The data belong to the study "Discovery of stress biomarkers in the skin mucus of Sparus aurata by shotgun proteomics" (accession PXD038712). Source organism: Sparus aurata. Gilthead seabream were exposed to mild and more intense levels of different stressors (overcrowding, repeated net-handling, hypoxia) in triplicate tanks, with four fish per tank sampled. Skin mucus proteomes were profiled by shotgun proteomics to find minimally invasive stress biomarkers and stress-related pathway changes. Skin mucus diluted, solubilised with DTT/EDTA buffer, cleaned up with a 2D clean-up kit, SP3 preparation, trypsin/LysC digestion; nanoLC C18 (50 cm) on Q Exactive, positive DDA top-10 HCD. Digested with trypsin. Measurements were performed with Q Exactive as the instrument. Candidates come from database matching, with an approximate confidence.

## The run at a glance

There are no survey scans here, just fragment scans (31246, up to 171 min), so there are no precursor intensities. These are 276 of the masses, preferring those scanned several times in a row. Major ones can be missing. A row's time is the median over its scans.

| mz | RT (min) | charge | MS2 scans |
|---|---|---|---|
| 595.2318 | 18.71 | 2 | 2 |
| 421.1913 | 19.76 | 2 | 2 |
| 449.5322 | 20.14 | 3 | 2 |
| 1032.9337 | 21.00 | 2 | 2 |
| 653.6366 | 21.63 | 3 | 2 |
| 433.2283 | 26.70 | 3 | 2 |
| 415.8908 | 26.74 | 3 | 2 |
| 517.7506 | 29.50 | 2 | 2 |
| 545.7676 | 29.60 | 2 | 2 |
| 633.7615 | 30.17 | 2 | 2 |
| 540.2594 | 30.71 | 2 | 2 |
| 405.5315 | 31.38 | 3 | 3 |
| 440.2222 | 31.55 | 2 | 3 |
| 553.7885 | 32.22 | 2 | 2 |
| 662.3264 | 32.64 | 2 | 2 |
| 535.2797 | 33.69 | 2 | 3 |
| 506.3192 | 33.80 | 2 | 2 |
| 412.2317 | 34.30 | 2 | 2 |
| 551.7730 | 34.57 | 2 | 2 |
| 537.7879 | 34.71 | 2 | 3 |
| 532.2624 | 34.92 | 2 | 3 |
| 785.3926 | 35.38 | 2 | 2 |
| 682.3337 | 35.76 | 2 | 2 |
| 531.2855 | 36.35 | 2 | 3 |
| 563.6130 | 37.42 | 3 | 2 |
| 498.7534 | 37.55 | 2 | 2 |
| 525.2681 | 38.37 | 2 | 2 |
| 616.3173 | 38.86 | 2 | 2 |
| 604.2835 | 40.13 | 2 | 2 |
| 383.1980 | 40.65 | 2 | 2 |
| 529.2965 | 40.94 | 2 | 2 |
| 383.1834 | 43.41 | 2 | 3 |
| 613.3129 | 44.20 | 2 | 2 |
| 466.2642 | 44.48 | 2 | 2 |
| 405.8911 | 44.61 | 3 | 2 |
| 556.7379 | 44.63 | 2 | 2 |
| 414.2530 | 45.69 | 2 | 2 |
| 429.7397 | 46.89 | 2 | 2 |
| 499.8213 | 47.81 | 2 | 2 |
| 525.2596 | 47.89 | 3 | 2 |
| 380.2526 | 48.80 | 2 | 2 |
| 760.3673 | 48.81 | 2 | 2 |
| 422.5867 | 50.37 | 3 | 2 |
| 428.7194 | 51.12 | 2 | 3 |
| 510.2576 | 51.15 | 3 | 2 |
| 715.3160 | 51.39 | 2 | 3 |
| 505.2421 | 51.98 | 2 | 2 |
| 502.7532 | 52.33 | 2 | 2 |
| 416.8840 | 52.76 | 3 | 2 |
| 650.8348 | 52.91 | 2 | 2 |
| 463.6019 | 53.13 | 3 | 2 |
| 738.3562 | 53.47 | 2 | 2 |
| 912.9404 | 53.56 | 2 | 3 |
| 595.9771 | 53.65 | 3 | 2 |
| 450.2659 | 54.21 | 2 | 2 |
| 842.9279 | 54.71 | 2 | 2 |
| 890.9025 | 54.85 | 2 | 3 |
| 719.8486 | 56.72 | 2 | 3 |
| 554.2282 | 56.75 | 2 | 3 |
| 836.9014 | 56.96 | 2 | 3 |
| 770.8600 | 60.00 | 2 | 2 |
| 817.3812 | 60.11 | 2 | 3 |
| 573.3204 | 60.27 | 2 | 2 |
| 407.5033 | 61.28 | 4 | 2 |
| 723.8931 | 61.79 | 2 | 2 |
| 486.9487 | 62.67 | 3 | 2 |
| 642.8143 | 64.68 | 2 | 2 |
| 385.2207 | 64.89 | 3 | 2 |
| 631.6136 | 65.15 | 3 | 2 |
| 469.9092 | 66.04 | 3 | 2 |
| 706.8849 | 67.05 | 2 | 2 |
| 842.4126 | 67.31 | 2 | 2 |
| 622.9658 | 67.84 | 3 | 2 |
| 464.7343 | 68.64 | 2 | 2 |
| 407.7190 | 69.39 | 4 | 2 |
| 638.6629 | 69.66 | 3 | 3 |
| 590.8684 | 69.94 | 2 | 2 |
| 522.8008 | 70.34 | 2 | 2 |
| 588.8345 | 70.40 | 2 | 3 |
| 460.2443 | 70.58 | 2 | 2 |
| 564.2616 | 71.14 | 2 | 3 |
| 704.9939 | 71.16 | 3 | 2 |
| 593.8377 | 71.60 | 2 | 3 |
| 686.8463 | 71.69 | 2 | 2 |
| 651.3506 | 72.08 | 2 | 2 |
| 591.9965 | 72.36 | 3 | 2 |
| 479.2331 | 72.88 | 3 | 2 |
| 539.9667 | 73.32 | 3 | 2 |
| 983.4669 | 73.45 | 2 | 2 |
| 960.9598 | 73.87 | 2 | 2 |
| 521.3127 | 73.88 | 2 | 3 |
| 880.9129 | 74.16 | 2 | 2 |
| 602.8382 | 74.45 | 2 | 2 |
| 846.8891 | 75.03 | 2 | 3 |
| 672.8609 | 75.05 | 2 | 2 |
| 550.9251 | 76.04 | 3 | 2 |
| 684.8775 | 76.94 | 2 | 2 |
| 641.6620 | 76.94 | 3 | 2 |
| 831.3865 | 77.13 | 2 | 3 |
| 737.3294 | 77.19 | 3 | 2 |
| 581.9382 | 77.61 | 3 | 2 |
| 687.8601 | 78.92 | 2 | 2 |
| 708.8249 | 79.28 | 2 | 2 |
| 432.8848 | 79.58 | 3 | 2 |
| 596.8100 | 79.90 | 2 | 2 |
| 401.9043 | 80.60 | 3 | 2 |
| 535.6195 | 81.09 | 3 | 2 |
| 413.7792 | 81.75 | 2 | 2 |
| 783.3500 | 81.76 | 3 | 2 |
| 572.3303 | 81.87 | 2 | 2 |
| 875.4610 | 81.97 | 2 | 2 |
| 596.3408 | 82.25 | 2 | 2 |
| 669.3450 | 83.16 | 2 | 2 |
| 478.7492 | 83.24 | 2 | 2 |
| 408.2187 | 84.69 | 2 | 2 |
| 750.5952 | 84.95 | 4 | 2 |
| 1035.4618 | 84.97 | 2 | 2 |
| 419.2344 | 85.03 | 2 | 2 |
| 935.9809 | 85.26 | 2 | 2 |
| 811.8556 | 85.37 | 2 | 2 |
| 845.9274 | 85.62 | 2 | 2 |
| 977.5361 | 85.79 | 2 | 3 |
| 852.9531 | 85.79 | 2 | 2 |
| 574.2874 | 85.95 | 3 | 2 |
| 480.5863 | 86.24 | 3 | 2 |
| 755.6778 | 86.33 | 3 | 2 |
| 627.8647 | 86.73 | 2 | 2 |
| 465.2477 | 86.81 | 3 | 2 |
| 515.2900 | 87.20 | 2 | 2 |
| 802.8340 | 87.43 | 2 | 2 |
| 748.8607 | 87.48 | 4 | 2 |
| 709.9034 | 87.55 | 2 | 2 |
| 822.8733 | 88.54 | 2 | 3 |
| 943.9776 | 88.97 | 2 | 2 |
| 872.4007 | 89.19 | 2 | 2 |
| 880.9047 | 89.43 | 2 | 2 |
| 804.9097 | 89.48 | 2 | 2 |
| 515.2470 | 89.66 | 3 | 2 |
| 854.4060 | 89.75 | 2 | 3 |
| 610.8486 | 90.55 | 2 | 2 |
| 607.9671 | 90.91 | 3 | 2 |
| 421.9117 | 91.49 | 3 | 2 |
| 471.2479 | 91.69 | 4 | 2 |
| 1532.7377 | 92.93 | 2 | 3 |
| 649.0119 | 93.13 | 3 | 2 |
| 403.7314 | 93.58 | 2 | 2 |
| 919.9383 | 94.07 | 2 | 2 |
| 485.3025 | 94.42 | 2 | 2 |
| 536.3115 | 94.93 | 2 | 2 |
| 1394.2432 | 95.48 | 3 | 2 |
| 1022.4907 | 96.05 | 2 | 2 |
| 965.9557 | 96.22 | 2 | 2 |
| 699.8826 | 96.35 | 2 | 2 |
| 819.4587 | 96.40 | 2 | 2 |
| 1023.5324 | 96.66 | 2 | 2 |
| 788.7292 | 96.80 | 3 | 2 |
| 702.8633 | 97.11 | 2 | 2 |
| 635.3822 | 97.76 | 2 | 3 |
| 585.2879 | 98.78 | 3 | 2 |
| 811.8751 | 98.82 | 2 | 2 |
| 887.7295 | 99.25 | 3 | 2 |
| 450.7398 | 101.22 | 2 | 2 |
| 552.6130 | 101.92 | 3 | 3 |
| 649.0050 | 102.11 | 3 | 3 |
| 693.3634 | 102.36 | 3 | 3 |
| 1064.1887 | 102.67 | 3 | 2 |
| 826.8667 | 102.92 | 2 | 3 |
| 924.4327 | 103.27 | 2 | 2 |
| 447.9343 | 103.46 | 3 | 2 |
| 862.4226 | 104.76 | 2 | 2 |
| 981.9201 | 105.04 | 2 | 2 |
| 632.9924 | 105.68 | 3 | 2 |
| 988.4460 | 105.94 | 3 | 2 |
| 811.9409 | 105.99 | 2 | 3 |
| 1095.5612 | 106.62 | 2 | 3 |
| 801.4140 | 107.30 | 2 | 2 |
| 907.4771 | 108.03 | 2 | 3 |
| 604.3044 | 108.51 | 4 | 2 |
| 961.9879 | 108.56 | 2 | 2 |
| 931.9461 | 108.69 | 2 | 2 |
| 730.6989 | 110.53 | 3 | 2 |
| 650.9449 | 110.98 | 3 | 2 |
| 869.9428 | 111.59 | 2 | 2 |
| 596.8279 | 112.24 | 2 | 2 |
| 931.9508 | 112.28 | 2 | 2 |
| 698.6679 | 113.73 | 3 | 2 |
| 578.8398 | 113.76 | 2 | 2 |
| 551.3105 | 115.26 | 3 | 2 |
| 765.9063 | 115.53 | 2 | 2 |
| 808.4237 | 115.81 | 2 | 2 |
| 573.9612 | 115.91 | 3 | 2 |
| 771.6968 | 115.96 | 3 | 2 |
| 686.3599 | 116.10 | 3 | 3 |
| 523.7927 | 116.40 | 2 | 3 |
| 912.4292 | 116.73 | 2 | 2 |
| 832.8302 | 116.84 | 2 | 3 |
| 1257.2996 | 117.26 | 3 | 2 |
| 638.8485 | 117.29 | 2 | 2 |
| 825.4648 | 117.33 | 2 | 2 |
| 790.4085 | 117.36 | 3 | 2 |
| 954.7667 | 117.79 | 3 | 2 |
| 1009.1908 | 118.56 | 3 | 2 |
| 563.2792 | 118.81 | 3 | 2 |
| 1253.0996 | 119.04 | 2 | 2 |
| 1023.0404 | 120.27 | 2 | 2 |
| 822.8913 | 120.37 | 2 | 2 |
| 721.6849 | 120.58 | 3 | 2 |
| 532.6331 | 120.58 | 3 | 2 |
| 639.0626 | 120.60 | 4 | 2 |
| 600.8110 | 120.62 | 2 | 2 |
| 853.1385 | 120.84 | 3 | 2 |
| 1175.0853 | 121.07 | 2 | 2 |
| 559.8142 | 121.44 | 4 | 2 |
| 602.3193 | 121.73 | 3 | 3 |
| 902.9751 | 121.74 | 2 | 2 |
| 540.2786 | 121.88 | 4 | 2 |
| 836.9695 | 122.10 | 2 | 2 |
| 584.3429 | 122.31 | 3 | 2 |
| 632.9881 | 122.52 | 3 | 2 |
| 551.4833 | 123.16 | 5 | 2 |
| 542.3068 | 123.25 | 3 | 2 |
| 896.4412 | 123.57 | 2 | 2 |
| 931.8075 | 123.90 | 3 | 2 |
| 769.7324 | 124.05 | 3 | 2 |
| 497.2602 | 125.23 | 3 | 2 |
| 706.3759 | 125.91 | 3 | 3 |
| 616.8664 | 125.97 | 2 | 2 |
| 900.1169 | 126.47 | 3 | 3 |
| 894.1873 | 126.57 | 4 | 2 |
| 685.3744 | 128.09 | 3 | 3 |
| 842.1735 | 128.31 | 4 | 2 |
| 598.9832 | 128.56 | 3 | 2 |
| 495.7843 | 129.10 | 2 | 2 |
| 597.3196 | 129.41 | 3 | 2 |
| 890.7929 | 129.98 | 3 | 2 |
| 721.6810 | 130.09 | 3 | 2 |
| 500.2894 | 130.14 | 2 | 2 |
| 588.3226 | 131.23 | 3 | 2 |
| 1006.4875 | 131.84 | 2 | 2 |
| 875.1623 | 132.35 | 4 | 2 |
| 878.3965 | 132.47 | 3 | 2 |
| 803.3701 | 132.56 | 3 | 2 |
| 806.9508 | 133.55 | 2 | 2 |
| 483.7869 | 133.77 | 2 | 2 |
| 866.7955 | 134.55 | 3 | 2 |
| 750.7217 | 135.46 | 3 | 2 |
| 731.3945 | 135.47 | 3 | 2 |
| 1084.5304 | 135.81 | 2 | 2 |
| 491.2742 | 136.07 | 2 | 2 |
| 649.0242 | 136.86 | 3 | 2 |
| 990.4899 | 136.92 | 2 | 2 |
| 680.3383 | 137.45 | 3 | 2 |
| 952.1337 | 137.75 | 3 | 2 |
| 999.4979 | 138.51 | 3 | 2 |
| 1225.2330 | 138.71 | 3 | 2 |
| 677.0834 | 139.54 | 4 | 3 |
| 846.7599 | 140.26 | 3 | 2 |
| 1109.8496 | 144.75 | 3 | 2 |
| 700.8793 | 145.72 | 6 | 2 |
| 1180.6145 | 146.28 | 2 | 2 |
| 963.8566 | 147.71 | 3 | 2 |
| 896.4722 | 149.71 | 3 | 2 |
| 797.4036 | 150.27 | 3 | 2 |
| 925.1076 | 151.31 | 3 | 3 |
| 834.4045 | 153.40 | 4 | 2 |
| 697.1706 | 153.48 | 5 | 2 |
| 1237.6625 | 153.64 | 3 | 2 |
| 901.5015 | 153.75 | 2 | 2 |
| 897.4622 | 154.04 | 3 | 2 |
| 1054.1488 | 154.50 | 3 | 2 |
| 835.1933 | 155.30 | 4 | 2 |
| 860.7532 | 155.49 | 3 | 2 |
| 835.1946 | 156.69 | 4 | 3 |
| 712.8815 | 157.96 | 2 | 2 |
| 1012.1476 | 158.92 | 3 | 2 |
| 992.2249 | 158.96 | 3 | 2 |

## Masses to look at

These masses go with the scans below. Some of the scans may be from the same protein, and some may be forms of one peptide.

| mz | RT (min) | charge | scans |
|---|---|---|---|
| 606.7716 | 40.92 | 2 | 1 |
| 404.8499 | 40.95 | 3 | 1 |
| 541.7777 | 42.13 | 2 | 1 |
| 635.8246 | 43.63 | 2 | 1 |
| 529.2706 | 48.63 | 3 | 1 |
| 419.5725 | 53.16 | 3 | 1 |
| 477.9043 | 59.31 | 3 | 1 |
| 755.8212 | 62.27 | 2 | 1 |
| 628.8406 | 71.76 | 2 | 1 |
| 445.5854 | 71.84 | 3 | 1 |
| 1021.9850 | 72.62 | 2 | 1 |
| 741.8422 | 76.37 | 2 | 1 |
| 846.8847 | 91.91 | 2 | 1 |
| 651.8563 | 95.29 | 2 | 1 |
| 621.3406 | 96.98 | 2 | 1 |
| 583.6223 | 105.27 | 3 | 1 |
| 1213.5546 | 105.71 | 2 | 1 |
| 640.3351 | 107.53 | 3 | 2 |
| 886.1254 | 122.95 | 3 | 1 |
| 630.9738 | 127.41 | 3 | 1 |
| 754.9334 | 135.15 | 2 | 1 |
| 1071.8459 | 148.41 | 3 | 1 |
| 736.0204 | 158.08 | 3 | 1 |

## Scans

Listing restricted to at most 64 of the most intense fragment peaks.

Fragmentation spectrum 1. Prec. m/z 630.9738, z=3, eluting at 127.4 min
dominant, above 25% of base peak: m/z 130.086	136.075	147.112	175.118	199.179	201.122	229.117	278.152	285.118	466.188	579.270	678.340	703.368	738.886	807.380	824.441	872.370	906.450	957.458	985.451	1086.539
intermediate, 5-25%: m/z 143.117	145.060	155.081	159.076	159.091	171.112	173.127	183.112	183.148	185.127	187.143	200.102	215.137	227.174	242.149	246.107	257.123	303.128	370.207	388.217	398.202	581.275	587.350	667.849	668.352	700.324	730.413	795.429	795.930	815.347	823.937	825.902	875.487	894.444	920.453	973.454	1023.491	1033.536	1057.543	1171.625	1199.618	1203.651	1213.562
ID: RLEGEDDGIVEVLMC(+57.02)R 0.99
From: Enoyl CoA hydratase domain containing 2 (ECHDC2, A0A671VB09)
Fragment ions: 872.370 b8, 807.380 y6, 985.451 b9, 579.270 y4, 678.340 y5, 466.188 y3, 906.450 y7, 175.118 y1, 957.458 a9, 815.347 b7, 1213.562 b11, 700.324 b6
Looks chimeric with: SGTGIAAMSVMRPELIMK [z=3] - 145.060 b2, 147.112 y1, 246.107 b3, 278.152 y2, 303.128 b4, 730.413 y6, 1203.651 y10

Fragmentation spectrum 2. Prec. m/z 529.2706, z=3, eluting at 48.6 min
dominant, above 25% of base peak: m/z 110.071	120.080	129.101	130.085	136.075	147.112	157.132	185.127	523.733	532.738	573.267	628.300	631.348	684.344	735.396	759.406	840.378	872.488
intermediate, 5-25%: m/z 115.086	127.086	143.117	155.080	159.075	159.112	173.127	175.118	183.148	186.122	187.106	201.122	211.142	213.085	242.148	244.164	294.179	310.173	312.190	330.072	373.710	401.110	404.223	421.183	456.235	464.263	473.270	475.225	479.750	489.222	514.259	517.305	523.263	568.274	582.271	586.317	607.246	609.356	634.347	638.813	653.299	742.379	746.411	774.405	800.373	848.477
ID: DRLENPDHSVLYK 0.99
From: Maestro heat-like repeat family member 1 (mroh1, A0A671WT89)
Fragment ions: 129.101 y1-H2O, 136.075 imm Y, 147.112 y1, 130.085 y1-NH3, 110.071 imm H, 532.738 b9++, 628.300 b5, 840.378 b7, 523.733 b9-H2O++, 573.267 b10-H2O++, 187.106 int(SV), 489.222 b8++, 582.271 b10++, 310.173 y2, 159.112 int(SV-CO), 638.813 b11++, 609.356 y5, 213.085 int(PD), 514.259 b4, 373.710 y6++, 746.411 y6, 523.263 precursor-H2O+++, 479.750 y8++

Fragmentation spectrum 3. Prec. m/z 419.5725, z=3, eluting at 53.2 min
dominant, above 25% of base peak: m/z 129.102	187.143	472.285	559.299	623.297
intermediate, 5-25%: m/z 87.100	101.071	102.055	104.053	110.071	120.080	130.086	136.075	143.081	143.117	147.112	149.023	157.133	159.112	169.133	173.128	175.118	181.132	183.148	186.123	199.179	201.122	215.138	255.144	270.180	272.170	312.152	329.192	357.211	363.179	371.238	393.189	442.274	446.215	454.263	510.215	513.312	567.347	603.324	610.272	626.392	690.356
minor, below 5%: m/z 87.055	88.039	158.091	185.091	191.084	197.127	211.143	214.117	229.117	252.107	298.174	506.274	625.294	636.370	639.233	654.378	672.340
ID: KVEPISMTVPR 0.99
From: Coronin (CORO1B, A0A671W8P9)
Fragment ions: 472.285 y4, 104.053 imm M, 272.170 y2, 175.118 y1, 690.356 y6, 255.144 y2-NH3, 603.324 y5, 357.211 b3, 454.263 b4, 102.055 imm E, 371.238 y3, 186.123 y3++, 567.347 b5, 654.378 b6, 672.340 y6-H2O, 158.091 y1-NH3, 298.174 int(PIS), 636.370 b6-H2O, 211.143 b2-NH3

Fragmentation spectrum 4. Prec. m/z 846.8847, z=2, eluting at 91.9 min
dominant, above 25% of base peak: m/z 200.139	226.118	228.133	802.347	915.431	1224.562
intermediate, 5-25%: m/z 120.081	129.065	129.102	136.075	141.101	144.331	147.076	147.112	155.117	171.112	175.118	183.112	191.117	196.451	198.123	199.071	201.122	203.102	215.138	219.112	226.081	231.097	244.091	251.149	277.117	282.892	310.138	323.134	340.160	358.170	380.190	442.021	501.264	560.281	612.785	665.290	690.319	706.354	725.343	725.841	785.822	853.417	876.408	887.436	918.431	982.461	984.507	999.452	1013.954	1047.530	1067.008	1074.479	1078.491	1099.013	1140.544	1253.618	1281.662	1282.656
ID: ENPQPQYFEHIYQ 0.99
From: Protein NATD1 (NATD1, A0A671VQV8)
Fragment ions: 1224.562 y9, 802.347 int(PQYFEH), 136.075 imm Y, 244.091 b2, 120.081 imm F, 147.076 y1, 310.138 y2, 226.081 b2-H2O, 340.160 int(NPQ), 612.785 y9++, 560.281 y4, 999.452 y7, 129.065 y1-H2O, 665.290 int(PQYFE), 323.134 b3-H2O, 380.190 int(EHI), 725.841 y11++ iso1, 725.343 y11++

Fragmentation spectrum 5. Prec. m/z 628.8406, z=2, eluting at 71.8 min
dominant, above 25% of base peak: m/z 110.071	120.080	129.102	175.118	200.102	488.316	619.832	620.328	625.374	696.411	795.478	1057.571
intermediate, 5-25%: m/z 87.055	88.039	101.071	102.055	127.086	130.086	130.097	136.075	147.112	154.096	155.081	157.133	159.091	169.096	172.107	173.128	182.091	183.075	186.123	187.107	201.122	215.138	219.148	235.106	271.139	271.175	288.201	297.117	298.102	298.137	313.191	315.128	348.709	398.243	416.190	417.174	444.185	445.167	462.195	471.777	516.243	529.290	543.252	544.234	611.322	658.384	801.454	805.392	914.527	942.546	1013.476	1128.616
ID: QADFVAHSILR 0.99
From: GMP synthase [glutamine-hydrolyzing] (GMPS, A0A671YAN0)
Fragment ions: 696.411 y6, 120.080 imm F, 620.328 precursor-NH3++, 619.832 precursor-H2O++, 625.374 y5, 175.118 y1, 488.316 y4, 795.478 y7, 1057.571 y9, 200.102 b2, 110.071 imm H, 101.071 a1, 172.107 a2, 942.546 y8, 297.117 b3-H2O, 173.128 int(SI-CO), 182.091 b2-H2O, 298.102 b3-NH3, 445.167 b4-NH3, 183.075 b2-NH3, 315.128 b3, 313.191 y5++, 288.201 y2, 88.039 imm D, 444.185 b4-H2O, 201.122 int(SI), 471.777 y8++, 348.709 y6++, 398.243 y7++, 462.195 b4, 271.175 y2-NH3, 544.234 b5-NH3, 1128.616 y10, 543.252 b5-H2O, 529.290 y9++

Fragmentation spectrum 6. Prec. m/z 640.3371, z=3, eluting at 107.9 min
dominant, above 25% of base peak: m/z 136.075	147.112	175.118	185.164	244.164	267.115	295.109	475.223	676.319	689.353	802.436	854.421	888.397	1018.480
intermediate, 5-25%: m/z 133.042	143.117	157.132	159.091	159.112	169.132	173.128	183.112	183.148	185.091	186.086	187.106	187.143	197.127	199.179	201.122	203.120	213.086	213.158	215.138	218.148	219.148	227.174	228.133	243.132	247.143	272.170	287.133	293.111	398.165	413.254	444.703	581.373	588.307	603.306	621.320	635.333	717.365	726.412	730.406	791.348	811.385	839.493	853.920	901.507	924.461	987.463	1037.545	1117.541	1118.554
ID: LVSWYGC(+57.02)LDGQRPIVR 0.90
From: Ubiquitin carboxyl-terminal hydrolase 4 (usp4, A0A671VQB3)
Fragment ions: 136.075 imm Y, 175.118 y1, 185.164 a2, 854.421 y14++ iso1, 853.920 y14++, 717.365 y12++, 213.158 b2, 159.091 imm W, 413.254 y7++, 133.042 imm C(cam)

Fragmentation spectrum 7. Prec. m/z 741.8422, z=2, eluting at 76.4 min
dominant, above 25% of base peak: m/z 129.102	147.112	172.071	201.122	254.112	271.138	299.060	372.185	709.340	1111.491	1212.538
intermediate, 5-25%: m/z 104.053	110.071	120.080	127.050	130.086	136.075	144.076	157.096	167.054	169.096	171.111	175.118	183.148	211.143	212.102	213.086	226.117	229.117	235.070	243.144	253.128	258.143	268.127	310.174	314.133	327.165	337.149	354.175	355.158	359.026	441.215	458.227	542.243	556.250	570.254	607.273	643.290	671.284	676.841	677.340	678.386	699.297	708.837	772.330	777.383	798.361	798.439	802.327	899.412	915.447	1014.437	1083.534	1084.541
ID: NGVTPDTVEEMYK 0.65; alternatively NGVTPDSIEEMYK 0.35
The evidence is split between these peptides.
From: Large ribosomal subunit protein uL18 (RPL5, A0A671XQT6), if the peptide is right
Fragment ions, assuming the first: 172.071 b2, 1111.491 y9, 271.138 b3, 1212.538 y10, 129.102 y1-H2O, 147.112 y1, 372.185 b4, 201.122 int(VT), 254.112 b3-NH3, 556.250 y9++, 136.075 imm Y, 899.412 y7, 243.144 a3, 144.076 a2, 314.133 int(TPD), 355.158 b4-NH3, 130.086 y1-NH3, 354.175 b4-H2O, 1014.437 y8, 570.254 y4, 699.297 y5, 671.284 int(PDTVEE), 258.143 int(GVT), 104.053 imm M, 213.086 int(PD), 798.361 y6, 253.128 b3-H2O, 310.174 y2, 229.117 int(VE), 441.215 y3, 157.096 int(GV), 542.243 int(PDTVE)

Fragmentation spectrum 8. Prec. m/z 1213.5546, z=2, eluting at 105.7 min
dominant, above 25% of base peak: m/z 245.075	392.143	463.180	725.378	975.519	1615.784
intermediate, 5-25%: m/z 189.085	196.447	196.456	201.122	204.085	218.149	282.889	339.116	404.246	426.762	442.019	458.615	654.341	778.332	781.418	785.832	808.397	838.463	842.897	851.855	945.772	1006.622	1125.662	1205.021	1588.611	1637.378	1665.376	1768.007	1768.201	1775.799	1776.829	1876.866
ID: DEFASTC(+57.02)PADDEIHIAYSSVAK 0.90
From: Chloride intracellular channel protein (CLIC1, A0A671WYM6)
Fragment ions: 1615.784 y15, 725.378 y7, 463.180 b4, 245.075 b2, 975.519 y9, 392.143 b3, 654.341 y6, 1876.866 y17, 1588.611 b14, 808.397 y15++, 218.149 y2, 838.463 y8, 1205.021 precursor-NH3++, 201.122 y2-NH3, 404.246 y4, 189.085 int(ST)

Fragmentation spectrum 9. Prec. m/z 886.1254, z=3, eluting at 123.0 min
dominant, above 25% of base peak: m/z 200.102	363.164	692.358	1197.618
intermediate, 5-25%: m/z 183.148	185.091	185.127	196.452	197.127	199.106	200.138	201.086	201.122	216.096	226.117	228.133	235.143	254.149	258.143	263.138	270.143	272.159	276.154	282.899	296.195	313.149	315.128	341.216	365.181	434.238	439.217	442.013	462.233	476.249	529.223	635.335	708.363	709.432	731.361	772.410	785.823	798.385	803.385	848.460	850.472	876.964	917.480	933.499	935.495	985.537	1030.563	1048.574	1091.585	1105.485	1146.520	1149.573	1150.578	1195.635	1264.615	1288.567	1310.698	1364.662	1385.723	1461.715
ID: NIIIQHESIFPSQSELQGPVYEK 0.99
From: Rho GTPase activating protein 4a (ARHGAP4, A0A671XW80)
Fragment ions: 692.358 y6, 1030.563 b9-H2O, 200.138 a2, 228.133 b2, 1195.635 b10, 933.499 y8, 1048.574 b9, 1150.578 y10 iso1, 254.149 int(GPV), 1149.573 y10, 341.216 b3, 731.361 y13++, 1461.715 y13, 439.217 y3, 935.495 b8, 313.149 int(PSQ), 258.143 y2-H2O, 635.335 y5, 848.460 b7, 803.385 y7-NH3, 276.154 y2, 917.480 b8-H2O, 1364.662 y12, 529.223 int(PSQSE)

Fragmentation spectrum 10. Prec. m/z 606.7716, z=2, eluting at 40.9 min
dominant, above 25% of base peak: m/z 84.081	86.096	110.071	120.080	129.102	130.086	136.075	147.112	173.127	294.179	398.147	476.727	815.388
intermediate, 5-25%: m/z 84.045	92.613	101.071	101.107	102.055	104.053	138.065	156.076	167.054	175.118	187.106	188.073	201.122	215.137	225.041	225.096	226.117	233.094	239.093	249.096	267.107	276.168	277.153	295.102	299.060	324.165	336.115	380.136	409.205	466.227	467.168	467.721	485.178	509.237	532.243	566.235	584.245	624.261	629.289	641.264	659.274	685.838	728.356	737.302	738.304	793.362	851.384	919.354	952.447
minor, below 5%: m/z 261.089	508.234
ID: MEHSVYGDFK 0.99
From: Glycine N-methyltransferase (GNMT, A0A671WPK4)
Fragment ions: 110.071 imm H, 294.179 y2, 129.102 y1-H2O, 147.112 y1, 84.081 imm K-NH3, 120.080 imm F, 476.727 y8++, 815.388 y7, 130.086 y1-NH3, 398.147 b3, 136.075 imm Y, 104.053 imm M, 629.289 y5, 233.094 a2, 225.096 int(HS), 467.721 y8-H2O++, 485.178 b4, 919.354 b8, 728.356 y6, 566.235 b5-H2O, 380.136 b3-H2O, 466.227 y4, 336.115 int(YGD), 267.107 int(EH), 84.045 imm E-H2O, 952.447 y8, 467.168 b4-H2O, 276.168 y2-H2O, 187.106 int(SV), 249.096 int(EH-H2O), 102.055 imm E, 584.245 b5, 277.153 y2-NH3, 101.107 imm K, 409.205 y3, 532.243 y9-H2O++, 324.165 int(HSV), 261.089 b2

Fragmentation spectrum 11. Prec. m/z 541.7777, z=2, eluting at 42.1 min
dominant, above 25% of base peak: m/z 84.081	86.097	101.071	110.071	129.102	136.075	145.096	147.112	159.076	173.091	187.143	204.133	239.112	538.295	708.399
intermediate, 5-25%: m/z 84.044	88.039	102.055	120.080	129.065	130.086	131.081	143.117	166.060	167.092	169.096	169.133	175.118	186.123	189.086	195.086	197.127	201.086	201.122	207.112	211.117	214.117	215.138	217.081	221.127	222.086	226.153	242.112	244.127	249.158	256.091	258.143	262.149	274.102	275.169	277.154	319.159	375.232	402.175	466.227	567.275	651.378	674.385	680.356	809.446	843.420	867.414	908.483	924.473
ID: TGDTGIYISR 0.99
From: Protein scribble homolog (SCRIB, A0A671XTK5)
Fragment ions: 86.097 imm L/I, 136.075 imm Y, 159.076 b2, 538.295 y4, 708.399 y6, 274.102 b3, 809.446 y7, 175.118 y1, 131.081 a2, 924.473 y8, 651.378 y5, 256.091 b3-H2O, 262.149 y2, 375.232 y3, 88.039 imm D

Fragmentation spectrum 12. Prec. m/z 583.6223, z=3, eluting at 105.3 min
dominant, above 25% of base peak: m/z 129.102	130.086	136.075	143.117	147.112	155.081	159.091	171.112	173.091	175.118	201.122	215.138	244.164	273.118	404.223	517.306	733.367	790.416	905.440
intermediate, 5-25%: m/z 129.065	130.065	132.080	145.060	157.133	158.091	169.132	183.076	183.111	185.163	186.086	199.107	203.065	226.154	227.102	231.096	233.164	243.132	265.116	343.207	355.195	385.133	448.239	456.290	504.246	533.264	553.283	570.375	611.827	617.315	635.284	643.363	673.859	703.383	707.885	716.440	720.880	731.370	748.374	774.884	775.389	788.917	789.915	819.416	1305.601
ID: SGQVTELEDSWITQR 0.99
From: N(6)-L-threonylcarbamoyladenine synthase (OSGEP, A0A671VPK1)
Fragment ions: 517.306 y4, 159.091 imm W, 404.223 y3, 175.118 y1, 273.118 b3, 790.416 y6, 905.440 y7, 703.383 y5, 145.060 b2, 158.091 y1-NH3

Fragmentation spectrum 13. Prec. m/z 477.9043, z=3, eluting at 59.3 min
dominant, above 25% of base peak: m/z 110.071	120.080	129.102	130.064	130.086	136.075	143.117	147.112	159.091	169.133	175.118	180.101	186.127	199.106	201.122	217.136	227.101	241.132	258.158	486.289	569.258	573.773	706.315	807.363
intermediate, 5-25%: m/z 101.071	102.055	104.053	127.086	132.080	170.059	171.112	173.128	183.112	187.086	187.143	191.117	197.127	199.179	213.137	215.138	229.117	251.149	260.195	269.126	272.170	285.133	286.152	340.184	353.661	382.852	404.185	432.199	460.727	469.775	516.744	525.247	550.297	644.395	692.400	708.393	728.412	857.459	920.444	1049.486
ID: WVPEITHHC(+57.02)PR 0.99
From: Cell division control protein 42 homolog (LOC115578553, A0A671TFR7)
Fragment ions: 258.158 a2, 110.071 imm H, 573.773 y9++, 569.258 y4, 807.363 y6, 175.118 y1, 159.091 imm W, 706.315 y5, 102.055 imm E, 432.199 y3, 460.727 y7++, 382.852 y9+++, 525.247 y8++, 920.444 y7, 272.170 y2, 340.184 int(PEI), 286.152 b2, 353.661 y5++, 404.185 y6++, 285.133 y4++, 1049.486 y8

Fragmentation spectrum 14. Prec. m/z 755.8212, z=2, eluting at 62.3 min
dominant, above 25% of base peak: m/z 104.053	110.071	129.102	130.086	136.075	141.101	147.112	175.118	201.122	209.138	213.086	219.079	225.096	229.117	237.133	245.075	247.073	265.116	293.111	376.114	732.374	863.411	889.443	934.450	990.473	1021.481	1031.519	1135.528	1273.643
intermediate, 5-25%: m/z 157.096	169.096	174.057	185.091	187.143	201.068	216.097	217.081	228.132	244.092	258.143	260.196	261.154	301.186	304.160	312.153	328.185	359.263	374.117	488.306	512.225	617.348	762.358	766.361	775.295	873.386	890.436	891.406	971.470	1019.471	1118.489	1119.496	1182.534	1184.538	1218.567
ID: MDENSAMDEEVIK 0.99
From: Short/branched chain specific acyl-CoA dehydrogenase, mitochondrial (ACADSB, A0A671Y0M4)
Fragment ions: 247.073 b2, 129.102 y1-H2O, 147.112 y1, 104.053 imm M, 863.411 y7, 934.450 y8, 1021.481 y9, 130.086 y1-NH3, 732.374 y6, 376.114 b3, 219.079 a2, 1135.528 y10, 260.196 y2, 1119.496 y10-NH3 iso1, 617.348 y5, 359.263 y3, 1118.489 y10-NH3, 488.306 y4, 374.117 int(DEE)

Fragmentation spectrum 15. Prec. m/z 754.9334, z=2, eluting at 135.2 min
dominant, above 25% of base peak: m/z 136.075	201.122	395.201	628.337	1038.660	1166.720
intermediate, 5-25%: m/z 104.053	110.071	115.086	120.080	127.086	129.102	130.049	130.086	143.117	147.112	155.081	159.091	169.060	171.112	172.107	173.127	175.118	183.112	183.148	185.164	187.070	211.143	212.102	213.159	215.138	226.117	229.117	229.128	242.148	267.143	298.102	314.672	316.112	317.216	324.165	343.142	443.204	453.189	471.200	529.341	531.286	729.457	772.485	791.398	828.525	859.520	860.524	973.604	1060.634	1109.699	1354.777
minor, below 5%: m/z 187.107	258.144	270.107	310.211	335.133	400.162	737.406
ID: GPGMGAPLVTVALVAR 0.99
From: N(6)-L-threonylcarbamoyladenine synthase (OSGEP, A0A671VPK1)
Fragment ions: 1038.660 y10, 1166.720 y12, 212.102 b3, 155.081 b2, 453.189 b6-H2O, 175.118 y1, 729.457 y7, 127.086 a2, 471.200 b6, 104.053 imm M, 1109.699 y11, 828.525 y8, 229.128 y2-NH3, 1354.777 y14, 226.117 int(GAP), 343.142 b4, 529.341 y5, 443.204 a6, 400.162 b5, 310.211 int(PLV)

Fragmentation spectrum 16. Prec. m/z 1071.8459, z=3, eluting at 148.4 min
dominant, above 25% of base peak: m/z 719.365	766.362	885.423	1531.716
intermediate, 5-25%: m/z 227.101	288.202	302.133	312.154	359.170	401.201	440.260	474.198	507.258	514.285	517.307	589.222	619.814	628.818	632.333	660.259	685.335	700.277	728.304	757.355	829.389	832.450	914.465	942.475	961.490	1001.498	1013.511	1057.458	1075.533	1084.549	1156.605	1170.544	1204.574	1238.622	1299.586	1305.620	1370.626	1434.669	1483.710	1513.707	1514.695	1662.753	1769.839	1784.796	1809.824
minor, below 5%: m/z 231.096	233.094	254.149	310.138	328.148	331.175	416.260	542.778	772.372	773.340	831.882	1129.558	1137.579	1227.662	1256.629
ID: VTEAIEEGIAAATM(+15.99)FMPETENELSDTQLR via the M+1 peak 0.99
From: 5'-nucleotidase, cytosolic IB b (LOC115574610, A0A671Y2P5)
Fragment ions: 1531.716 y13, 766.362 y13++, 719.365 y6, 517.307 y4, 1075.533 y9, 832.450 y7, 1305.620 y11, 401.201 b4, 1662.753 y14, 632.333 y5, 1514.695 y13-NH3, 1204.574 y10, 1238.622 b13-H2O, 942.475 b9, 227.101 int(PE), 961.490 y8, 829.389 b8, 1013.511 b10, 1809.824 y15, 1084.549 b11, 514.285 b5, 757.355 y13-H2O++, 312.154 b3-H2O, 302.133 int(TEA), 1513.707 y13-H2O, 1434.669 y12, 288.202 y2, 700.277 int(PETENE), 831.882 y14++, 1137.579 b12-H2O, 328.148 int(PET), 416.260 y3, 310.138 int(PET-H2O), 1256.629 b13, 231.096 int(TE), 772.372 b7

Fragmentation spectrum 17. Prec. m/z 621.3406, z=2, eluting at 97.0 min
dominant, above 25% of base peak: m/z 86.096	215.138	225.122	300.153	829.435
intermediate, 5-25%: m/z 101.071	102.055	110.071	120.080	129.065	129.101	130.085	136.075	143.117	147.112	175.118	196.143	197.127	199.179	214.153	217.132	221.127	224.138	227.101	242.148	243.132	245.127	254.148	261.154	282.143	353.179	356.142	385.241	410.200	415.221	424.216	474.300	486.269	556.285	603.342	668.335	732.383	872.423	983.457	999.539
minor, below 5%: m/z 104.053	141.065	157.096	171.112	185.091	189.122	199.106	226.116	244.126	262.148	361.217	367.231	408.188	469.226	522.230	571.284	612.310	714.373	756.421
ID: ELGLPEEIVSR 0.99
From: GMP synthase [glutamine-hydrolyzing] (GMPS, A0A671YAN0)
Fragment ions: 829.435 y7, 86.096 imm L/I, 225.122 b2-H2O, 300.153 b3, 215.138 a2, 415.221 y7++, 999.539 y9, 603.342 y5, 143.117 int(LG-CO), 243.132 b2, 175.118 y1, 282.143 b3-H2O, 102.055 a1, 227.101 int(PE), 356.142 int(PEE), 474.300 y4, 732.383 y6, 199.106 int(PE-CO), 171.112 int(LG), 469.226 int(LPEE), 714.373 y6-H2O, 361.217 y3, 262.148 y2

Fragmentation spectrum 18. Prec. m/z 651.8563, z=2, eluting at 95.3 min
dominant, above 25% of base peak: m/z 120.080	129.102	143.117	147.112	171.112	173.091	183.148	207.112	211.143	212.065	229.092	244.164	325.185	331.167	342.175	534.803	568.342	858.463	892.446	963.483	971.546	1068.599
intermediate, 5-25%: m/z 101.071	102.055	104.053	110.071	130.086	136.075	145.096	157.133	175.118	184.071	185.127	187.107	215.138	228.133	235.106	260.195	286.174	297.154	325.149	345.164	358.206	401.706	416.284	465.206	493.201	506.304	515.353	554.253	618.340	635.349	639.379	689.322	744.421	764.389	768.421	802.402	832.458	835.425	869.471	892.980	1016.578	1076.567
ID: SFPLNNDVGVLK 0.99
From: Coatomer subunit delta (ARCN1, A0A671UKN7)
Fragment ions: 207.112 a2, 534.803 y10++, 858.463 y8, 147.112 y1, 129.102 y1-H2O, 342.175 int(LNN), 325.185 int(PLN), 120.080 imm F, 971.546 y9, 1068.599 y10, 260.195 y2, 130.086 y1-NH3, 515.353 y5, 416.284 y4, 554.253 int(PLNND), 235.106 b2, 744.421 y7

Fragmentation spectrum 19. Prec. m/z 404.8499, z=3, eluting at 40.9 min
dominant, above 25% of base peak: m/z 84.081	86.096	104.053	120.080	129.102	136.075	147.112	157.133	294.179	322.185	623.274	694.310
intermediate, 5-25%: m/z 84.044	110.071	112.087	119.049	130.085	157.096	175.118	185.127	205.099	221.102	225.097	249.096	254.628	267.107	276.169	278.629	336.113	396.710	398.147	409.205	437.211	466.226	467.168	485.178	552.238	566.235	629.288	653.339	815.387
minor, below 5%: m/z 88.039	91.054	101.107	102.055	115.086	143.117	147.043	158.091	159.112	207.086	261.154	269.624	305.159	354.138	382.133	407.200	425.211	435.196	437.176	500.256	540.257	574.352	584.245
The same neutral mass as scan 10, at another charge and at about the same time. The peaks in common include scan 10's b4, b5, y1, y2, y3, y4, y5 and y7.
ID: MEHSVYGDFK 0.99
From: Glycine N-methyltransferase (GNMT, A0A671WPK4)
Fragment ions: 136.075 imm Y, 294.179 y2, 129.102 y1-H2O, 120.080 imm F, 104.053 imm M, 147.112 y1, 84.081 imm K-NH3, 466.226 y4, 110.071 imm H, 629.288 y5, 130.085 y1-NH3, 267.107 int(EH), 249.096 int(EH-H2O), 398.147 b3, 485.178 b4, 467.168 b4-H2O, 566.235 b5-H2O, 84.044 imm E-H2O, 815.387 y7, 225.097 int(HS), 276.169 y2-H2O, 409.205 y3, 88.039 imm D, 207.086 int(HS-H2O), 354.138 int(EHS), 102.055 imm E, 101.107 imm K, 584.245 b5

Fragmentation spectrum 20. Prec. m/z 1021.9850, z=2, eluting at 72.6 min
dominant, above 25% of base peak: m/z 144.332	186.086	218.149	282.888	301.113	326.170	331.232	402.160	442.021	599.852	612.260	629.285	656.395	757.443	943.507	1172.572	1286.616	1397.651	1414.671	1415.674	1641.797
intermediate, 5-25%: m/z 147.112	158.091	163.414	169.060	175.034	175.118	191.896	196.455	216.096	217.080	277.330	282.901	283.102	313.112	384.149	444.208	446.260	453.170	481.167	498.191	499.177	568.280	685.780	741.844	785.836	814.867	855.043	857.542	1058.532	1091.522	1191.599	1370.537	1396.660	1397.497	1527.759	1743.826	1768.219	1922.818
ID: NADTNIQNNDGETPLDIAK 0.99
From: Ankyrin repeat domain 22 (ANKRD22, A0A671XG17)
Fragment ions: 656.395 y6, 1397.651 y13-NH3, 186.086 b2, 1415.674 y13 iso1, 218.149 y2, 1286.616 y12, 757.443 y7, 1414.671 y13, 402.160 b4, 1641.797 y15, 943.507 y9, 326.170 int(PLD), 629.285 b6, 612.260 b6-NH3, 331.232 y3, 1172.572 y11, 301.113 b3, 158.091 a2, 446.260 y4, 147.112 y1, 1058.532 y10, 498.191 b5-H2O, 217.080 int(DT), 384.149 b4-H2O, 499.177 b5-NH3, 1396.660 y13-H2O, 1370.537 b13-NH3, 1527.759 y14, 216.096 int(TN), 444.208 int(DTNI), 169.060 b2-NH3, 283.102 b3-H2O

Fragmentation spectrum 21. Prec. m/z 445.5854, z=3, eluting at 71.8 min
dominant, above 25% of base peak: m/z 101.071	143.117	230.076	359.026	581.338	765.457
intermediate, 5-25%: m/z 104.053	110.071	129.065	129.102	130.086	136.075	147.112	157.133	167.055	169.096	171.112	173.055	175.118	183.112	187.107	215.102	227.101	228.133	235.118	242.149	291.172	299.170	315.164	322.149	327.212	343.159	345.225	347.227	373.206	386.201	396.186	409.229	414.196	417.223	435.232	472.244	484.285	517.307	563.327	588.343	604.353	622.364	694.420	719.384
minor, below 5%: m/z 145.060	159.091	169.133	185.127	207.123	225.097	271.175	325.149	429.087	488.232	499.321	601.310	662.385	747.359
ID: GAVDGGLAIPHSLK 0.99
From: Large ribosomal subunit protein uL18 (RPL5, A0A671XQT6)
Fragment ions: 581.338 y5, 101.071 a2, 230.076 int(DGG), 765.457 y7, 143.117 int(AV-CO), 235.118 int(PH), 129.065 b2, 228.133 b3, 347.227 y3, 694.420 y6, 343.159 b4, 147.112 y1, 299.170 int(GGLA), 484.285 y4, 110.071 imm H, 563.327 y5-H2O, 173.055 int(DG), 215.102 int(VD), 315.164 a4, 171.112 int(AV), 129.102 y1-H2O, 187.107 int(VD-CO), 291.172 y5++, 435.232 int(IPHS), 322.149 int(PHS), 130.086 y1-NH3, 242.149 int(GLA), 157.133 int(LA-CO), 185.127 int(LA), 225.097 int(HS), 145.060 int(DG-CO), 207.123 int(PH-CO), 325.149 b4-H2O

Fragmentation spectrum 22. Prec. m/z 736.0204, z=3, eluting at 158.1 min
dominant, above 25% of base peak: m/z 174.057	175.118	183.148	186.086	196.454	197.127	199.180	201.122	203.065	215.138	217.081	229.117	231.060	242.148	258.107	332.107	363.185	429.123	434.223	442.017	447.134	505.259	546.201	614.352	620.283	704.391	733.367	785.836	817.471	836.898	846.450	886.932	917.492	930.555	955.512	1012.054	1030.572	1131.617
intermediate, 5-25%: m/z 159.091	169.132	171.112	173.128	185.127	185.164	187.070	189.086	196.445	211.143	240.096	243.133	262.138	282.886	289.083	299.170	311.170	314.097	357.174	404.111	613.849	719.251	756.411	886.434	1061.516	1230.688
ID: (+42.01)-MDDTDVEQVTLALLDAATDK 0.99
From: Maestro heat-like repeat family member 1 (mroh1, A0A671WT89)
Fragment ions: 174.057 b1, 917.492 y9, 846.450 y8, 620.283 y6, 733.367 y7, 1131.617 y11, 505.259 y5, 363.185 y3, 434.223 y4, 447.134 int(DDTD), 332.107 int(DDT), 258.107 int(DAA), 1030.572 y10, 314.097 int(DDT-H2O), 357.174 int(VEQ), 404.111 b3, 289.083 b2, 719.251 b6, 262.138 y2, 1230.688 y12

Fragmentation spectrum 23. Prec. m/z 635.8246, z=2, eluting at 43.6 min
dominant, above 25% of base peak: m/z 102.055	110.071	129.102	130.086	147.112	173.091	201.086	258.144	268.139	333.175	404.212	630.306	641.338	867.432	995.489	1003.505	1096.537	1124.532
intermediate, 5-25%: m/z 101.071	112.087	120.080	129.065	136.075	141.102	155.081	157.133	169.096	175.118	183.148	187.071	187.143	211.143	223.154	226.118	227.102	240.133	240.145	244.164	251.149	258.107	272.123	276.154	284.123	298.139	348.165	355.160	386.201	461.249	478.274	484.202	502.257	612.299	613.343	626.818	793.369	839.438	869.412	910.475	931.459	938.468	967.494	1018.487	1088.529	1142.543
ID: (-17.03)-QRPLYPEAGEK 0.99
From: a variant or close relative of Cell division control protein 42 homolog (LOC115578553, A0A671TFR7)
Fragment ions: 268.139 b2, 147.112 y1, 129.102 y1-H2O, 867.432 b7, 641.338 b5, 404.212 y4, 130.086 y1-NH3, 630.306 y6, 201.086 int(EA), 102.055 imm E, 173.091 int(EA-CO), 1003.505 y9, 1124.532 b10, 333.175 y3, 995.489 b9, 1096.537 a10, 258.144 y2-H2O, 240.145 a2, 613.343 a5, 938.468 b8, 839.438 a7, 227.102 int(PE), 276.154 y2, 626.818 precursor-H2O++, 348.165 b3-NH3, 386.201 y4-H2O, 136.075 imm Y, 484.202 int(PEAGE), 112.087 imm R-NH3, 101.071 imm Q, 612.299 y6-H2O, 793.369 y7, 478.274 b4, 187.071 int(GE), 298.139 int(PEA), 461.249 b4-NH3, 910.475 a8, 183.148 int(PL-CO), 502.257 y9++, 258.107 int(EAG), 211.143 int(PL), 129.065 int(AG), 967.494 a9, 355.160 int(PEAG)

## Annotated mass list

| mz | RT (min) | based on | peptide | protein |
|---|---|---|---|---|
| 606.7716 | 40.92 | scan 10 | MEHSVYGDFK | GNMT |
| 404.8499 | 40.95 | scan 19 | MEHSVYGDFK | GNMT |
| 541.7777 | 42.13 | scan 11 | TGDTGIYISR | SCRIB |
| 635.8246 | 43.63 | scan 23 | (-17.03)-QRPLYPEAGEK | a variant or close relative of Cell division control protein 42 homolog (A0A671TFR7) |
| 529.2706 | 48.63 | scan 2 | DRLENPDHSVLYK | mroh1 |
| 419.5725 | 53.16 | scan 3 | KVEPISMTVPR | CORO1B |
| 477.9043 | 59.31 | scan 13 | WVPEITHHC(+57.02)PR | Cell division control protein 42 homolog (A0A671TFR7) |
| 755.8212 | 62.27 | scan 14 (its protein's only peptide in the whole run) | MDENSAMDEEVIK | ACADSB (rests on one peptide) |
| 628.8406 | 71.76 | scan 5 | QADFVAHSILR | GMPS |
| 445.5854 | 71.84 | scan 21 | GAVDGGLAIPHSLK | RPL5 |
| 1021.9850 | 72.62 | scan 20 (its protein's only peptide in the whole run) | NADTNIQNNDGETPLDIAK | ANKRD22 (rests on one peptide) |
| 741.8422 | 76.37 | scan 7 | NGVTPDTVEEMYK (uncertain) | RPL5, if the peptide is right |
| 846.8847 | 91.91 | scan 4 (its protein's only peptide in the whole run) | ENPQPQYFEHIYQ | NATD1 (rests on one peptide) |
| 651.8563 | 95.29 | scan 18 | SFPLNNDVGVLK | ARCN1 |
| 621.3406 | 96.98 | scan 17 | ELGLPEEIVSR | GMPS |
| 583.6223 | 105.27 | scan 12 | SGQVTELEDSWITQR | OSGEP |
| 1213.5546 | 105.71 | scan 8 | DEFASTC(+57.02)PADDEIHIAYSSVAK | CLIC1 |
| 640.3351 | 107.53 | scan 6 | LVSWYGC(+57.02)LDGQRPIVR | usp4 |
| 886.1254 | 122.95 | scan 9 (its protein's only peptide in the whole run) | NIIIQHESIFPSQSELQGPVYEK | ARHGAP4 (rests on one peptide) |
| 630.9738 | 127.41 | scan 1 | RLEGEDDGIVEVLMC(+57.02)R | ECHDC2 |
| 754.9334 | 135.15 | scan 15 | GPGMGAPLVTVALVAR | OSGEP |
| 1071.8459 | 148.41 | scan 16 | VTEAIEEGIAAATM(+15.99)FMPETENELSDTQLR via the M+1 peak | 5'-nucleotidase, cytosolic IB b (A0A671Y2P5) |
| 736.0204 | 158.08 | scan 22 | (+42.01)-MDDTDVEQVTLALLDAATDK | mroh1 |

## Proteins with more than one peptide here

- Scans 2 and 22: 2 peptides of Maestro heat-like repeat family member 1 (mroh1, A0A671WT89). These scans cover residues 1-20 and 1030-1042 of its 1636 residues.
- Scans 5 and 17: 2 peptides of GMP synthase [glutamine-hydrolyzing] (GMPS, A0A671YAN0). These scans cover residues 422-432 and 587-597 of its 690 residues.
- Scans 12 and 15: 2 peptides of N(6)-L-threonylcarbamoyladenine synthase (OSGEP, A0A671VPK1). These scans cover residues 102-117 and 332-346 of its 359 residues.
- Scans 13 and 23: 2 peptides of Cell division control protein 42 homolog (LOC115578553, A0A671TFR7) or of its close relatives.